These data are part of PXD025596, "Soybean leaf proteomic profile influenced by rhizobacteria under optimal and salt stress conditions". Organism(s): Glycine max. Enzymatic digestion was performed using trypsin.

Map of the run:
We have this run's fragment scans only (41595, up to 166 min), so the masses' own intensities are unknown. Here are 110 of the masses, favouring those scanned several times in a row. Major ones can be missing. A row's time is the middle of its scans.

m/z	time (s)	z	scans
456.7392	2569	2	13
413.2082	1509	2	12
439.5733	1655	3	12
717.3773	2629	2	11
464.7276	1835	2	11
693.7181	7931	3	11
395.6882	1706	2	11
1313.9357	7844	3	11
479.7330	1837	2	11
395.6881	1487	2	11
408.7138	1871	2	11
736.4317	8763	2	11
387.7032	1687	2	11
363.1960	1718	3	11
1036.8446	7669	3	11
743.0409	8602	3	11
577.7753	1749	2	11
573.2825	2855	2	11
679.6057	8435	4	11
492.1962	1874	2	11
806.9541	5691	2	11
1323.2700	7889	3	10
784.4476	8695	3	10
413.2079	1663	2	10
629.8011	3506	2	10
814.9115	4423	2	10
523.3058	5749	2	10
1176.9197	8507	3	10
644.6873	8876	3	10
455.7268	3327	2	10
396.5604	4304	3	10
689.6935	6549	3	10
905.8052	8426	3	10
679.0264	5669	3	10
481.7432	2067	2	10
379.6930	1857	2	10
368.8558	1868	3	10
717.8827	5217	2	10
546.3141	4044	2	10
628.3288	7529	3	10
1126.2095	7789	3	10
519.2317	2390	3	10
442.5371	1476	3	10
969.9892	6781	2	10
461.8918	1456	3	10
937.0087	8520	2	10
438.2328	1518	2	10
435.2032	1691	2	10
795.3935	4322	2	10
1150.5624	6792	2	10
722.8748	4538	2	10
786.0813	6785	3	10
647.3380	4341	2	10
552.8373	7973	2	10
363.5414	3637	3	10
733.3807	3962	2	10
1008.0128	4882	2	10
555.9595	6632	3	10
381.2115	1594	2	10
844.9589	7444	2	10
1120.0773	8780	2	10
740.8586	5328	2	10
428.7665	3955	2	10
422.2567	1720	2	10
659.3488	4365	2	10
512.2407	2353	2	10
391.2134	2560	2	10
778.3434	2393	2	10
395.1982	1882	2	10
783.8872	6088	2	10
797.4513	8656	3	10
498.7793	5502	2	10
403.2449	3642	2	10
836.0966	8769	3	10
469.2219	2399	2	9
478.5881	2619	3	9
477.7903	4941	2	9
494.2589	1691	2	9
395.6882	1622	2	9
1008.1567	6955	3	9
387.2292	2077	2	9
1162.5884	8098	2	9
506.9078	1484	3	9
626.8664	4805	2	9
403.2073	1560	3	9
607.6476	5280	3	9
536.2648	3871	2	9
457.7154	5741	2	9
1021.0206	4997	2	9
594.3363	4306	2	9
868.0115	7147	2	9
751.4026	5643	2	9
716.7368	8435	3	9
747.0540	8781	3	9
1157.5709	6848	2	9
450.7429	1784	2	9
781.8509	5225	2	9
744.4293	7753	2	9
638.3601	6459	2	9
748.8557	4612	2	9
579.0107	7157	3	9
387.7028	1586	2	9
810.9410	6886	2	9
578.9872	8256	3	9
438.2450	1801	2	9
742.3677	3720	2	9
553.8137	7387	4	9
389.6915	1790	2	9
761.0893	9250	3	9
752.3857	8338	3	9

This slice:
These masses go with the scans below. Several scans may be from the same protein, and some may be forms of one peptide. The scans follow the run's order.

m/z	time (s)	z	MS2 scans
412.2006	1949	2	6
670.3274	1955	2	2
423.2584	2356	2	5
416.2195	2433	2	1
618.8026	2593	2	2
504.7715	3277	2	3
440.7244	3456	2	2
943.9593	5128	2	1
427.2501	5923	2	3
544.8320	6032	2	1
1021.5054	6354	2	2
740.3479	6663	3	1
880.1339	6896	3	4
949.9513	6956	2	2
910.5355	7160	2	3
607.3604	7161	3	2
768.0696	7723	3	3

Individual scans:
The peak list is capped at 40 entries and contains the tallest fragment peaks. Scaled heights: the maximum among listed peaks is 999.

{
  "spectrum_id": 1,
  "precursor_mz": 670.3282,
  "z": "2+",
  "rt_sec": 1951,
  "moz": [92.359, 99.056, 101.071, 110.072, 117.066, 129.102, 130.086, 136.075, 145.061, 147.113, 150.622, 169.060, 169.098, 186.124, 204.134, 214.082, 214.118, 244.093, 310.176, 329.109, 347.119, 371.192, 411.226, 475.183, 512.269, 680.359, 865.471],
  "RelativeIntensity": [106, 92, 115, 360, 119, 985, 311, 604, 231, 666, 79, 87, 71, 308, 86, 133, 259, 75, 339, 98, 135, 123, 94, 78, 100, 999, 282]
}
Marked peaks:
immonium Q	101.071
a2+	117.066
y1-H2O+	129.102
y1-NH3+	130.086
immonium Y	136.075
b2+	145.061
y1+	147.113
internal PA	169.098
internal GK	186.124
b3-H2O+	214.082
internal DQ	244.093
y2+	310.176
b4-H2O+	329.109
b4+	347.119
internal PATT	371.192
y3+	411.226
b5+	475.183
y4+	512.269
y6+	680.359
y8+	865.471
Assignment: GSSDQGKPATTYK, 0.99

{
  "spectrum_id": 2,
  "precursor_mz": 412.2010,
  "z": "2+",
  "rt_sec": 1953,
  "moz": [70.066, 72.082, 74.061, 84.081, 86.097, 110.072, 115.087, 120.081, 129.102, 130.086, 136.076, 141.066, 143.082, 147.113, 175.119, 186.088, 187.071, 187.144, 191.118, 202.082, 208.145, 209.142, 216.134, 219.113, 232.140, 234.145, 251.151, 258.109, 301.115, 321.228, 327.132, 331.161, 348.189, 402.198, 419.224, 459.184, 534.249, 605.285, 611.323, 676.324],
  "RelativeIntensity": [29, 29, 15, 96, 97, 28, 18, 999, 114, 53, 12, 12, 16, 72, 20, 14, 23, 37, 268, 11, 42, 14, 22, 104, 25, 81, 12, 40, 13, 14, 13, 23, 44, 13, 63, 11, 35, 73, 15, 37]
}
Marked peaks:
immonium K-NH3	84.081
internal AA-CO	115.087
immonium F	120.081
y1-H2O+	129.102
y1-NH3+	130.086
internal AA	143.082
y1+	147.113
internal AN	186.088
internal AD	187.071
a2+	191.118
internal NS	202.082
y2-H2O+	216.134
b2+	219.113
y2+	234.145
internal AAD	258.109
internal DAN	301.115
y3-NH3+	331.161
y3+	348.189
y4-NH3+	402.198
y4+	419.224
y5+	534.249
y6+	605.285
y7+	676.324
Assignment: FAADANSK, 0.99

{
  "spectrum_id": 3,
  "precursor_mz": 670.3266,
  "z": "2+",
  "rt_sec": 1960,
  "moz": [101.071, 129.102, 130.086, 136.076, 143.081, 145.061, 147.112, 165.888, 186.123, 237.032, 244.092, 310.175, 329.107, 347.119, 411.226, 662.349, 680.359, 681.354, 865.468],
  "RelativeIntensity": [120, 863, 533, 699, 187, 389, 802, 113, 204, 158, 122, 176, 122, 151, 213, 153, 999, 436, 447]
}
Same precursor as scan 1 and at about the same time. The peaks in common include scan 1's b2+, b4+, y1+, y2+, y3+, y6+ and y8+.
Marked peaks:
immonium Q	101.071
y1-H2O+	129.102
y1-NH3+	130.086
immonium Y	136.076
b2+	145.061
y1+	147.112
internal GK	186.123
internal DQ	244.092
y2+	310.175
b4-H2O+	329.107
b4+	347.119
y3+	411.226
y6-H2O+	662.349
y6+	680.359
y8+	865.468
Assignment: GSSDQGKPATTYK, 0.99

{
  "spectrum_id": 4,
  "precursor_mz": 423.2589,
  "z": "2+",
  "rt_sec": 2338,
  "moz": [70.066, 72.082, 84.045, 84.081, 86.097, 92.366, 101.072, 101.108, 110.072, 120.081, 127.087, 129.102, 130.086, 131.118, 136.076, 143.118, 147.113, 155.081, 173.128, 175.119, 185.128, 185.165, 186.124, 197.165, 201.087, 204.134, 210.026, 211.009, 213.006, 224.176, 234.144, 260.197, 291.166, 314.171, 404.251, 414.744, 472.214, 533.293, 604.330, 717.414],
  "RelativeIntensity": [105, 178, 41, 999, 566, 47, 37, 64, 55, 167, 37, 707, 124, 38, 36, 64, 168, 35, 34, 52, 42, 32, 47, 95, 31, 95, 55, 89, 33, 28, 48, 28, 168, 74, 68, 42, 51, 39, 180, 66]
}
Marked peaks:
immonium E-H2O	84.045
immonium K-NH3	84.081
immonium L/I	86.097
a1+	101.108
y1-H2O+	129.102
y1-NH3+	130.086
y1+	147.113
y2-H2O+	186.124
y2+	204.134
b2-H2O+	224.176
y3+	291.166
internal LAE	314.171
y4+	404.251
precursor-NH3++	414.744
y5+	533.293
y6+	604.330
y7+	717.414
Assignment: KLAELSGK, 0.99

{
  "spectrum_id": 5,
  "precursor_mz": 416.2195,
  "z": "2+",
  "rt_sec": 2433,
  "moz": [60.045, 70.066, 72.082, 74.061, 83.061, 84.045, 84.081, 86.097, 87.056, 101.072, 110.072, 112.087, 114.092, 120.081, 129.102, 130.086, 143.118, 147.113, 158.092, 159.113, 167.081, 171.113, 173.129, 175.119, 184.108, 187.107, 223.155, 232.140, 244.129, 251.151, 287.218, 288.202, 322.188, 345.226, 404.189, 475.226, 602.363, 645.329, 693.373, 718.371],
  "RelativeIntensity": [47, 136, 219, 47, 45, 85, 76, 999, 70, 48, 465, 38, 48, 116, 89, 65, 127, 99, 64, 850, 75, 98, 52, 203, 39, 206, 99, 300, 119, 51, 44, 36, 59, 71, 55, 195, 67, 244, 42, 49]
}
Marked peaks:
a1+	60.045
immonium V	72.082
immonium L/I	86.097
immonium R-NH3	112.087
internal GL-CO	143.118
y1-NH3+	158.092
a2+	159.113
internal GL	171.113
y1+	175.119
b2+	187.107
y2+	232.140
b3+	244.129
y4+	404.189
y5+	475.226
y7+	645.329
Assignment: SVGLAGDGR, 0.99

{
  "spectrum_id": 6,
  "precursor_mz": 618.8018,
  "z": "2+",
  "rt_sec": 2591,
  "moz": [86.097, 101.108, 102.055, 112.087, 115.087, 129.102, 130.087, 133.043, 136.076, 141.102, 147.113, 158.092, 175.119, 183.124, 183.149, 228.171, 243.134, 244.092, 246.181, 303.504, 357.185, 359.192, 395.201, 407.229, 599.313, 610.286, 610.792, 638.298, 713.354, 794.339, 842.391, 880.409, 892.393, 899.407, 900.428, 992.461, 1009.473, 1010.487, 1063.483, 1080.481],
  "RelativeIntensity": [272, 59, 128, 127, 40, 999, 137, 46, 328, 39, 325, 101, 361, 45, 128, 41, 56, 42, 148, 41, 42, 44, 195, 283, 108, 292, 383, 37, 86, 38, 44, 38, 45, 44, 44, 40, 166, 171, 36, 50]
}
Marked peaks:
immonium L/I	86.097
immonium E	102.055
immonium R-NH3	112.087
immonium Y	136.076
y1-NH3+	158.092
y1+	175.119
b3+	357.185
y3+	395.201
b5+	599.313
precursor-NH3++	610.286
precursor-NH3++ M+1	610.792
y5+	638.298
b6+	713.354
b7+	842.391
y7+	880.409
b8+	899.407
y8+	1009.473
y9-NH3+	1063.483
y9+	1080.481
Assignment: RAELENEGYR, 0.99

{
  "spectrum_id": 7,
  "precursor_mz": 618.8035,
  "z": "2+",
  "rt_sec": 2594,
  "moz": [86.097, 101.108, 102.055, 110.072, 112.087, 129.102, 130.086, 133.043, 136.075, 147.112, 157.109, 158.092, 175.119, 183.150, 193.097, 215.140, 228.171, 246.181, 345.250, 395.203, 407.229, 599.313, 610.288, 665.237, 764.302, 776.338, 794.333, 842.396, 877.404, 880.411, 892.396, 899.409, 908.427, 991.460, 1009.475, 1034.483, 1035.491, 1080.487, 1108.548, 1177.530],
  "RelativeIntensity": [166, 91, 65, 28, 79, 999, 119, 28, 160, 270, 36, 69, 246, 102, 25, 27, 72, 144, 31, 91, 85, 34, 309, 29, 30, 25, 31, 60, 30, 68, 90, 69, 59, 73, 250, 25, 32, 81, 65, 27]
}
Same precursor as scan 6 and at about the same time. Shared peaks include that scan's b5+, b7+, b8+, y1+, y3+, y7+ and y9+.
Marked peaks:
immonium L/I	86.097
immonium E	102.055
immonium R-NH3	112.087
immonium Y	136.075
y1-H2O+	157.109
y1-NH3+	158.092
y1+	175.119
y3+	395.203
b5+	599.313
precursor-NH3++	610.288
b7+	842.396
y7+	880.411
b8+	899.409
y8-H2O+	991.460
y9+	1080.487
Assignment: RAELENEGYR, 0.99
Further peaks fit a co-eluting peptide: KVTGC[Carbamidomethyl]SC[Carbamidomethyl]VVVK, 2+, precursor 618.82. Ions: y1+ 147.112, b2+ 228.171, y2+ 246.181, y3+ 345.250, b8+ 892.396, y8+ 908.427, y9+ 1009.475, y10+ 1108.548

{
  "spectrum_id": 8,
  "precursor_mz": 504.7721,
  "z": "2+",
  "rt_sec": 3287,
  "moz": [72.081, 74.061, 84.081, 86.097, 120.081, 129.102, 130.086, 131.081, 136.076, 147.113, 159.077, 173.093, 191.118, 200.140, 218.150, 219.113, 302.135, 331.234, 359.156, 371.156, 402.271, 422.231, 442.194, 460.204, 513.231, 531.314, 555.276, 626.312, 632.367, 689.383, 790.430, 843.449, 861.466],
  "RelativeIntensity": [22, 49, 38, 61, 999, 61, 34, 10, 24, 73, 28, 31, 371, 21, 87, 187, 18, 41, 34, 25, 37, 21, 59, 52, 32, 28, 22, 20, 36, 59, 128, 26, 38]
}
Marked peaks:
immonium T	74.061
immonium K-NH3	84.081
immonium L/I	86.097
immonium F	120.081
y1-H2O+	129.102
y1-NH3+	130.086
internal TG-CO	131.081
y1+	147.113
internal TG	159.077
internal AT	173.093
a2+	191.118
y2-H2O+	200.140
y2+	218.150
b2+	219.113
internal TEA	302.135
y3+	331.234
internal GTEA	359.156
y4+	402.271
y9-H2O++	422.231
y5+	531.314
y6+	632.367
y7+	689.383
y8+	790.430
y9-H2O+	843.449
y9+	861.466
Assignment: FATGTEAIAK, 0.99

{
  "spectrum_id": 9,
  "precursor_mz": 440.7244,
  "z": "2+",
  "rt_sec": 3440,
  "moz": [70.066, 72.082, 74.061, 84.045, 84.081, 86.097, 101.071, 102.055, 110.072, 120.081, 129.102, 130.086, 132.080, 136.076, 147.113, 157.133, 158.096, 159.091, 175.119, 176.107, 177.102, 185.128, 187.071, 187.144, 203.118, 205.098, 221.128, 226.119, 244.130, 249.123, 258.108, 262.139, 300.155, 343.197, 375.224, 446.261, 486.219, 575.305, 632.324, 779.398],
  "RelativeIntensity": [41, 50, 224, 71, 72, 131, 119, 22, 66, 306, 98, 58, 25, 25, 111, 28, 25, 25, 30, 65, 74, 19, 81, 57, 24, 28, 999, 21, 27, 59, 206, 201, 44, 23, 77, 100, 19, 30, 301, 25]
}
Marked peaks:
a1+	74.061
immonium E-H2O	84.045
immonium K-NH3	84.081
immonium L/I	86.097
immonium E	102.055
immonium F	120.081
y1-H2O+	129.102
y1-NH3+	130.086
y1+	147.113
internal AL-CO	157.133
internal FG-CO	177.102
internal AL	185.128
internal GE	187.071
internal FG	205.098
a2+	221.128
y2-H2O+	244.130
b2+	249.123
internal GEA	258.108
y2+	262.139
internal ALD	300.155
y3+	375.224
y4+	446.261
y5+	575.305
y6+	632.324
y7+	779.398
Assignment: TFGEALDK, 0.99

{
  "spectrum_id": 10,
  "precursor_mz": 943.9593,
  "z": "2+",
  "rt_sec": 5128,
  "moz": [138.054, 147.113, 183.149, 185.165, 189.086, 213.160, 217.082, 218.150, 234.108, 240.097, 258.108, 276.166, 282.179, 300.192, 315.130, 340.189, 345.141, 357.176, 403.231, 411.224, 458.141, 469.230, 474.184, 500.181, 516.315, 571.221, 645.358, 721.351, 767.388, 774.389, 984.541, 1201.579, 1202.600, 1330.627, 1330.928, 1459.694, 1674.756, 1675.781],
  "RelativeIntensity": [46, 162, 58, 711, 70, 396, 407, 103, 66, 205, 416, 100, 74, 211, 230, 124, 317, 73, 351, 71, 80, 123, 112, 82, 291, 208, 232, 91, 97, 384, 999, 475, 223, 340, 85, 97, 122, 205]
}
Marked peaks:
y1+	147.113
a2+	185.165
internal SE-CO	189.086
b2+	213.160
internal SE	217.082
y2+	218.150
internal EQ-H2O	240.097
internal EQ	258.108
b3-H2O+	282.179
b3+	300.192
internal QEG	315.130
internal PIE	340.189
internal SEQ	345.141
internal ELN	357.176
y4+	403.231
b4-H2O+	411.224
internal PIEE	469.230
internal SEQE	474.184
y5+	516.315
y6+	645.358
y9+	984.541
y11+	1201.579
y12+	1330.627
y15+	1674.756
Assignment: VISEQEGC[Carbamidomethyl]PIEELNAAK, 0.99

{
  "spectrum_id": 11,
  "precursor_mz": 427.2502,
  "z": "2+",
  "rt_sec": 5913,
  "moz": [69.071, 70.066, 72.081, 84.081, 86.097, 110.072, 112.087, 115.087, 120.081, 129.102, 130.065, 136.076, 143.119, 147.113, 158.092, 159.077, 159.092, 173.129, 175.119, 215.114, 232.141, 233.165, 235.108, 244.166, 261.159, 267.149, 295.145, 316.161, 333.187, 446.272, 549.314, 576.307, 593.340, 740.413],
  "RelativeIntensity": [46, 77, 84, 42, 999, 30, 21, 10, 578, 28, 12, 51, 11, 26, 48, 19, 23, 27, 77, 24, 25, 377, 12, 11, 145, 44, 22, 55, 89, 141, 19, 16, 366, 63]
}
Marked peaks:
immonium L/I	86.097
immonium R-NH3	112.087
immonium F	120.081
y1-NH3+	158.092
internal TG	159.077
y1+	175.119
y2-NH3+	215.114
y2+	232.141
a2+	233.165
b2+	261.159
internal FF-CO	267.149
internal FF	295.145
y3-NH3+	316.161
y3+	333.187
y4+	446.272
y5-NH3+	576.307
y5+	593.340
y6+	740.413
Assignment: IFFLTGR, 0.99

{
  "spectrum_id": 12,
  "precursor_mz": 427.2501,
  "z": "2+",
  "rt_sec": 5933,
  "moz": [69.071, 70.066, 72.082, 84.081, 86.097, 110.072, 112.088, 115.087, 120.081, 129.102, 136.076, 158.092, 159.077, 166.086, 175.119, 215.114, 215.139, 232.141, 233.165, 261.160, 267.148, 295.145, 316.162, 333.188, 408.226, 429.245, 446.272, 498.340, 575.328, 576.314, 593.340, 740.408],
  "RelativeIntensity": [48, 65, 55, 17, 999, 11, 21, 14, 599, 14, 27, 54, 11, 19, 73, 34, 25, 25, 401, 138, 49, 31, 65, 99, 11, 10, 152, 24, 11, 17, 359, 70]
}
The same precursor as scan 11 and at about the same time. Shared peaks include scan 11's b2+, y1+, y2+, y3+, y4+, y5+ and y6+.
Marked peaks:
immonium L/I	86.097
immonium R-NH3	112.088
immonium F	120.081
y1-NH3+	158.092
internal TG	159.077
y1+	175.119
y2-NH3+	215.114
internal LT	215.139
y2+	232.141
a2+	233.165
b2+	261.160
internal FF-CO	267.148
internal FF	295.145
y3-NH3+	316.162
y3+	333.188
b3+	408.226
y4-NH3+	429.245
y4+	446.272
y5-H2O+	575.328
y5-NH3+	576.314
y5+	593.340
y6+	740.408
Assignment: IFFLTGR, 0.99

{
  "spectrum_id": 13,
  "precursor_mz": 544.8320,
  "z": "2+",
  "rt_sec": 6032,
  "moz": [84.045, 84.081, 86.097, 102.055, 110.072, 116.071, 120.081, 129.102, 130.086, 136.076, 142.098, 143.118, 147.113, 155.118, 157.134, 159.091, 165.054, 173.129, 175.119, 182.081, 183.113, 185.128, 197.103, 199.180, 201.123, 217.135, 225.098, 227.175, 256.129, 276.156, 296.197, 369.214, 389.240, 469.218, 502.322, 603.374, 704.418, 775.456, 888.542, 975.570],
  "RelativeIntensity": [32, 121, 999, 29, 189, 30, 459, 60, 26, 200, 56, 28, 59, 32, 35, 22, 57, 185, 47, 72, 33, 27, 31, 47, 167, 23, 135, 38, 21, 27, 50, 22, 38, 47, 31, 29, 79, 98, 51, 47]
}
Marked peaks:
immonium E-H2O	84.045
immonium K-NH3	84.081
immonium L/I	86.097
immonium E	102.055
y1-H2O+	129.102
y1-NH3+	130.086
y1+	147.113
internal LA-CO	157.134
a2+	173.129
b2-H2O+	183.113
internal LA	185.128
internal LL-CO	199.180
b2+	201.123
internal LL	227.175
y2+	276.156
b3-H2O+	296.197
y3+	389.240
y4+	502.322
y5+	603.374
y6+	704.418
y7+	775.456
y8+	888.542
y9+	975.570
Assignment: LSLATTLLEK, 0.99

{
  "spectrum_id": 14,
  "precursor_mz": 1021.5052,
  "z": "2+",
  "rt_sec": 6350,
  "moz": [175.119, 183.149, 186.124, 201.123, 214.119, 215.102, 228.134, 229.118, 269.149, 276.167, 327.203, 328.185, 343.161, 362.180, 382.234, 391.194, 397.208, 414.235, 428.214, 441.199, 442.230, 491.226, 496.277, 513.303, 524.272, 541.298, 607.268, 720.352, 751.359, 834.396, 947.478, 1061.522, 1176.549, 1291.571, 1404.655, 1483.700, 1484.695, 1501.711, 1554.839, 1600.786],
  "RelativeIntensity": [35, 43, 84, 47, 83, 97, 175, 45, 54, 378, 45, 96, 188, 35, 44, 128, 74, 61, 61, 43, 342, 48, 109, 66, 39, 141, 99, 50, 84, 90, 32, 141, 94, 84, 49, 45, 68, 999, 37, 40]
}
Marked peaks:
y1+	175.119
internal NV-CO	186.124
internal DL-CO	201.123
internal NV	214.119
b2+	215.102
internal LN	228.134
internal DL	229.118
y2+	276.167
internal LNV	327.203
b3+	328.185
internal DLN	343.161
y3+	391.194
a4+	414.235
internal PLDD	441.199
b4+	442.230
a5+	513.303
b5-NH3+	524.272
b5+	541.298
y5+	607.268
y6+	720.352
y13++	751.359
y7+	834.396
y8+	947.478
y9+	1061.522
y10+	1176.549
y11+	1291.571
y12+	1404.655
y13-H2O+	1483.700
y13-NH3+	1484.695
y13+	1501.711
y14+	1600.786
Assignment: VDLNVPLDDNLNITDDTR, 0.99

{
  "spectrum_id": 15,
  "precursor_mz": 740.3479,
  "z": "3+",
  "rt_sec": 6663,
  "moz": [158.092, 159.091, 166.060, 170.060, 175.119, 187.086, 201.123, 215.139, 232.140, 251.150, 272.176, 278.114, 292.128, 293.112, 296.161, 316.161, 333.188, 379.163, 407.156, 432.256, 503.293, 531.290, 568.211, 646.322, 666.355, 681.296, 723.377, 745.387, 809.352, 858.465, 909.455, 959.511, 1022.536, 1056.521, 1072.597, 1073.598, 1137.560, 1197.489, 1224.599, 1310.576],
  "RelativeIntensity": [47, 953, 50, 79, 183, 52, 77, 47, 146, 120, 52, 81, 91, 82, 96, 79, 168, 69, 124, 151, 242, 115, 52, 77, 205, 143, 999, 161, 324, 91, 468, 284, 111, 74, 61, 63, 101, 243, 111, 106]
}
Marked peaks:
y1-NH3+	158.092
immonium W	159.091
y1+	175.119
b2+	251.150
internal GYA	292.128
y3-NH3+	316.161
y3+	333.188
y4+	432.256
y5+	503.293
y6+	666.355
b7+	681.296
y7+	723.377
b8+	809.352
y8+	909.455
y9+	1022.536
y10+	1137.560
b11+	1197.489
y11+	1224.599
b12+	1310.576
Assignment: IHGNSGDQWSDLWGYAVSAR, 0.99
Further peaks fit a co-eluting peptide: GGYEITIVDALDGR, 2+, precursor 739.88. Ions: y2+ 232.140, b3+ 278.114, b4+ 407.156, y5+ 531.290, y7+ 745.387, y8+ 858.465, y9+ 959.511, y10+ 1072.597

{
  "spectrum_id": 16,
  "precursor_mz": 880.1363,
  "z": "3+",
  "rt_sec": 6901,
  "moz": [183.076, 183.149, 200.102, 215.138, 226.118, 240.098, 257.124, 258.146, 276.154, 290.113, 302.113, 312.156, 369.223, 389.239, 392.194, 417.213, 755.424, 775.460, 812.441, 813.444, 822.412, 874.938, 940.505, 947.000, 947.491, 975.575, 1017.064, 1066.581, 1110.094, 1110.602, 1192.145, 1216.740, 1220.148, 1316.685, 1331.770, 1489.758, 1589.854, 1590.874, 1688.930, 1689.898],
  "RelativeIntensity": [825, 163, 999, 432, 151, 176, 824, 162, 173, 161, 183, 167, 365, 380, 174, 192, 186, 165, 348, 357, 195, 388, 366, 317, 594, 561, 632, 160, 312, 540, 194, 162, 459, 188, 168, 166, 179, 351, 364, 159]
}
Relative to scan 13, the neutral mass is about 1549.74 Da heavier. Shared peaks include scan 13's y2+, y3+, y7+ and y9+.
Marked peaks:
b2-NH3+	183.076
b2+	200.102
internal TL	215.138
b3-NH3+	240.098
b3+	257.124
y2-H2O+	258.146
y2+	276.154
y3+	389.239
y7+	775.460
y9+	975.575
y19++	1017.064
y20++	1066.581
y21++	1110.094
y21++ M+1	1110.602
y11+	1216.740
y23++	1220.148
y12+	1331.770
y14+	1589.854
y15+	1688.930
Assignment: AQGYSVGSSLVEEDKLSLATTLLEK, 0.99

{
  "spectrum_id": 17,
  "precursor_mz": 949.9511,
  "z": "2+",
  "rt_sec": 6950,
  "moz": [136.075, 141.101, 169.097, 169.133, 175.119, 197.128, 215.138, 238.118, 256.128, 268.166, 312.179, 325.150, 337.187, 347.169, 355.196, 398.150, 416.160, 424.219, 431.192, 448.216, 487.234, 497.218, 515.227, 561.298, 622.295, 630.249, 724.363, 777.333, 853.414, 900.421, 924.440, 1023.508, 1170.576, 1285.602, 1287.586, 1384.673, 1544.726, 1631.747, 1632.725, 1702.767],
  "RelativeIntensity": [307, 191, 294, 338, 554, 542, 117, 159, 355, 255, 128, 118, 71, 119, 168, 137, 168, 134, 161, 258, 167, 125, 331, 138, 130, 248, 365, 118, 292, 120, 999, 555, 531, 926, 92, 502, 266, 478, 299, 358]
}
Marked peaks:
immonium Y	136.075
internal PA-CO	141.101
internal PA	169.097
a2+	169.133
y1+	175.119
b2+	197.128
internal IT	215.138
internal PAS-H2O	238.118
internal PAS	256.128
b3+	268.166
b4-H2O+	337.187
y3+	347.169
b4+	355.196
internal PASC[Carbamidomethyl]	416.160
y4-NH3+	431.192
y4+	448.216
a5+	487.234
b5-H2O+	497.218
b5+	515.227
y5+	561.298
y6+	724.363
y7+	853.414
y16++	900.421
y8+	924.440
y9+	1023.508
y10+	1170.576
y11+	1285.602
y12+	1384.673
y14+	1631.747
y15+	1702.767
Assignment: VPASC[Carbamidomethyl]VDFVAEYITGDR, 0.99

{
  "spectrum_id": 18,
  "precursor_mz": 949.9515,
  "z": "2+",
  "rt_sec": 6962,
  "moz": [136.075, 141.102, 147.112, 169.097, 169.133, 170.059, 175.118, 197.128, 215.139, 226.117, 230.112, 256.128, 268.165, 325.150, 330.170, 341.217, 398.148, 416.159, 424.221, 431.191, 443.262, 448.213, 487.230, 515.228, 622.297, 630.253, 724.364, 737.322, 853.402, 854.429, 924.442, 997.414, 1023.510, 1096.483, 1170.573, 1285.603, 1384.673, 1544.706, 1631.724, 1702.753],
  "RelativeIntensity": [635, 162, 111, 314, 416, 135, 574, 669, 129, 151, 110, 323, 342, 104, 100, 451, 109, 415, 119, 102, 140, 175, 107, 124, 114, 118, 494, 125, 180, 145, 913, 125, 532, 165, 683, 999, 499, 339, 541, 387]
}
The same precursor as scan 17 and at about the same time. Recurring here: scan 17's y7+, y8+, y9+, y10+, y11+, y12+, y14+ and y15+.
Marked peaks:
immonium Y	136.075
internal PA-CO	141.102
internal PA	169.097
a2+	169.133
y1+	175.118
b2+	197.128
internal IT	215.139
internal PAS	256.128
b3+	268.165
internal PASC[Carbamidomethyl]	416.159
y4-NH3+	431.191
y4+	448.213
a5+	487.230
b5+	515.228
internal PASC[Carbamidomethyl]VD	630.253
y6+	724.364
y7+	853.402
y8+	924.442
y9+	1023.510
y10+	1170.573
y11+	1285.603
y12+	1384.673
y13+	1544.706
y14+	1631.724
y15+	1702.753
Assignment: VPASC[Carbamidomethyl]VDFVAEYITGDR, 0.99

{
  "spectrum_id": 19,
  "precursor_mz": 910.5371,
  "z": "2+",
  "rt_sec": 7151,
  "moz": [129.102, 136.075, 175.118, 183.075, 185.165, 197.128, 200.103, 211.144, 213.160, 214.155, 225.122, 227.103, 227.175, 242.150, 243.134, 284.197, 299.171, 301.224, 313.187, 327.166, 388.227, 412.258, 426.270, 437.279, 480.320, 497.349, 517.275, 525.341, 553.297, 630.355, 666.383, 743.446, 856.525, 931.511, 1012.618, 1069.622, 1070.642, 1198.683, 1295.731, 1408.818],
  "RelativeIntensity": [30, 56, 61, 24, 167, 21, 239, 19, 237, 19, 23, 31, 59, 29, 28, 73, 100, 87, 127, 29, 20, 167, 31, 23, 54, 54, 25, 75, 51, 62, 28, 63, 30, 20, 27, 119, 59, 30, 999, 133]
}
Marked peaks:
y1+	175.118
a2+	185.165
internal AQ	200.103
internal LP	211.144
b2+	213.160
internal QL-CO	214.155
internal LE-H2O	225.122
internal PE	227.103
internal LL	227.175
internal QL	242.150
internal LE	243.134
b3+	284.197
internal VAQ	299.171
internal AQL	313.187
y3+	388.227
b4+	412.258
y4+	517.275
b5+	525.341
internal PEGGVL	553.297
y5+	630.355
y6+	743.446
y7+	856.525
y9+	1012.618
y11+	1198.683
y12+	1295.731
y13+	1408.818
Assignment: LVAQLPEGGVLLLENVR, 0.99

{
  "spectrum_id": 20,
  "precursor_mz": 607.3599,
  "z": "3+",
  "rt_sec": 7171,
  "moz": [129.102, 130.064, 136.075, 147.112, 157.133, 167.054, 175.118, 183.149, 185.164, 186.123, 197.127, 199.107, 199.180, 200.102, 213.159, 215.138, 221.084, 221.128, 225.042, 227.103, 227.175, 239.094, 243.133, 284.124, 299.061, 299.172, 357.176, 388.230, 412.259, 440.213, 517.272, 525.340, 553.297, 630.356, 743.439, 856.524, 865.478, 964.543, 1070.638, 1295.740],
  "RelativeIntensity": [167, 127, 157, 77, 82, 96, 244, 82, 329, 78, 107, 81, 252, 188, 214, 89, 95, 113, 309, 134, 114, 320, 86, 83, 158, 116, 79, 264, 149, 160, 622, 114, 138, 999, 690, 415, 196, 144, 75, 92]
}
The same neutral mass as scan 19, at another charge and at about the same time. The peaks in common include scan 19's b5+, y1+, y3+, y4+, y5+, y6+, y7+ and y12+.
Marked peaks:
y1+	175.118
a2+	185.164
internal PE-CO	199.107
internal LL-CO	199.180
internal AQ	200.102
b2+	213.159
internal LE-CO	215.138
internal PE	227.103
internal LL	227.175
internal LE	243.133
internal PEG	284.124
internal VAQ	299.172
internal LEN	357.176
y3+	388.230
b4+	412.259
internal PEGGV	440.213
y4+	517.272
b5+	525.340
internal PEGGVL	553.297
y5+	630.356
y6+	743.439
y7+	856.524
b9+	865.478
b10+	964.543
y12+	1295.740
Assignment: LVAQLPEGGVLLLENVR, 0.99

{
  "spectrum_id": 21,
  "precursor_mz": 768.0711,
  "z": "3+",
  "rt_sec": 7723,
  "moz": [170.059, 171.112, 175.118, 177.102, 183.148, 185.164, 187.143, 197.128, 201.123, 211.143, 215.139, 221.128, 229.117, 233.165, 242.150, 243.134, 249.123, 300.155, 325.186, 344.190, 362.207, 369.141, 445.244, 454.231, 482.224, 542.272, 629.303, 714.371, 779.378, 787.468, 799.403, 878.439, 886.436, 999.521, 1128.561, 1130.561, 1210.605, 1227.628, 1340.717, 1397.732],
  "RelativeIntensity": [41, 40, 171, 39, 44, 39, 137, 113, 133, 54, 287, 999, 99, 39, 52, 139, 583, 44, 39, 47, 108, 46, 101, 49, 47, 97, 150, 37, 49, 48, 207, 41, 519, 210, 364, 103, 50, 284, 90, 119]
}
Marked peaks:
internal GL	171.112
y1+	175.118
internal LT-CO	187.143
internal LT-H2O	197.128
internal IS	201.123
internal LT	215.139
a2+	221.128
internal VE	229.117
internal AGL	242.150
internal LE	243.134
b2+	249.123
b3+	362.207
b4-H2O+	445.244
y4+	542.272
y5+	629.303
y7+	799.403
y8+	886.436
y9+	999.521
y10+	1128.561
y11-NH3+	1210.605
y11+	1227.628
y12+	1340.717
y13+	1397.732
Assignment: TFLTLEEAGLVEISGLSTHER, 0.99

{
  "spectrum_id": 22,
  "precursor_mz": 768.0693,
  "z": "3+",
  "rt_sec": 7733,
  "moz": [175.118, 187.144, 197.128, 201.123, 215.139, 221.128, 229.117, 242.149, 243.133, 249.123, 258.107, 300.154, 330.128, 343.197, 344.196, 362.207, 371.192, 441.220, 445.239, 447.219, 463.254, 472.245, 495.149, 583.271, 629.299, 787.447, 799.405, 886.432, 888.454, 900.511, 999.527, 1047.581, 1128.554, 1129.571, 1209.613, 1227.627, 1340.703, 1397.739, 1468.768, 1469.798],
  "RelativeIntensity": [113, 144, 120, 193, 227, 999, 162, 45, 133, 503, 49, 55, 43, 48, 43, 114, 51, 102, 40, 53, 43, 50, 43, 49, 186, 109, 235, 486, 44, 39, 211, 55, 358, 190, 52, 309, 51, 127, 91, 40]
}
Same precursor as scan 21 and at about the same time. Shared peaks include scan 21's y5+, y7+, y8+, y9+, y10+, y11+, y12+ and y13+.
Marked peaks:
y1+	175.118
internal LT-CO	187.144
internal LT-H2O	197.128
internal IS	201.123
internal LT	215.139
a2+	221.128
internal VE	229.117
internal AGL	242.149
internal LE	243.133
b2+	249.123
internal EAG	258.107
internal EEA	330.128
b3-H2O+	344.196
b3+	362.207
internal EAGL	371.192
y3+	441.220
b4-H2O+	445.239
b4+	463.254
y5+	629.299
y7+	799.405
y8+	886.432
y9+	999.527
y10+	1128.554
y11-H2O+	1209.613
y11+	1227.627
y12+	1340.703
y13+	1397.739
y14+	1468.768
Assignment: TFLTLEEAGLVEISGLSTHER, 0.99

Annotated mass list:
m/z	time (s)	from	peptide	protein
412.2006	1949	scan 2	FAADANSK	Phosphoglycerate kinase (A0A0R0IRH4)
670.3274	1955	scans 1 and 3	GSSDQGKPATTYK	Acid phosphatase (I1KJR7)
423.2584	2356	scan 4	KLAELSGK	Phosphoglycerate kinase (A0A0R0IRH4)
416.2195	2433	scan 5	SVGLAGDGR	Acid phosphatase (I1KJR7)
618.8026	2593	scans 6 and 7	RAELENEGYR	Acid phosphatase (I1KJR7)
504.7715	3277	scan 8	FATGTEAIAK	Phosphoglycerate kinase (A0A0R0IRH4)
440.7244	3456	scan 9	TFGEALDK	Phosphoglycerate kinase (A0A0R0IRH4)
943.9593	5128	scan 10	VISEQEGC[Carbamidomethyl]PIEELNAAK	Uncharacterized protein (I1M2D3)
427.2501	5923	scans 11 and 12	IFFLTGR	Acid phosphatase (I1KJR7)
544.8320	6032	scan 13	LSLATTLLEK	Phosphoglycerate kinase (A0A0R0IRH4)
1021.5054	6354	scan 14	VDLNVPLDDNLNITDDTR	Phosphoglycerate kinase (A0A0R0IRH4)
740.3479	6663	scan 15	IHGNSGDQWSDLWGYAVSAR	Acid phosphatase (I1KJR7)
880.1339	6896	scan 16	AQGYSVGSSLVEEDKLSLATTLLEK	Phosphoglycerate kinase (A0A0R0IRH4)
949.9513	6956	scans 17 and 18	VPASC[Carbamidomethyl]VDFVAEYITGDR	Acid phosphatase (I1KJR7)
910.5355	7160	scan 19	LVAQLPEGGVLLLENVR	Phosphoglycerate kinase (A0A0R0IRH4)
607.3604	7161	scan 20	LVAQLPEGGVLLLENVR	Phosphoglycerate kinase (A0A0R0IRH4)
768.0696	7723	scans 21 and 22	TFLTLEEAGLVEISGLSTHER	Uncharacterized protein (I1M2D3)

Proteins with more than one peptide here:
- Scans 1, 3, 5, 6, 7, 11, 12, 15, 17 and 18: 6 peptides of Acid phosphatase (LOC100776063, I1KJR7). These scans cover residues 59-75, 93-101, 163-169, 196-208 and 212-241 of its 253 residues.
- Scans 2, 4, 8, 9, 13, 14, 16, 19 and 20: 8 peptides of Phosphoglycerate kinase (LOC100796458, A0A0R0IRH4). These scans cover residues 24-41, 106-122, 233-257, 277-284, 307-314 and 332-349 of its 401 residues.
- Scans 10, 21 and 22: 2 peptides of Uncharacterized protein (LOC100784070, I1M2D3). These scans cover residues 58-78 and 93-109 of its 140 residues.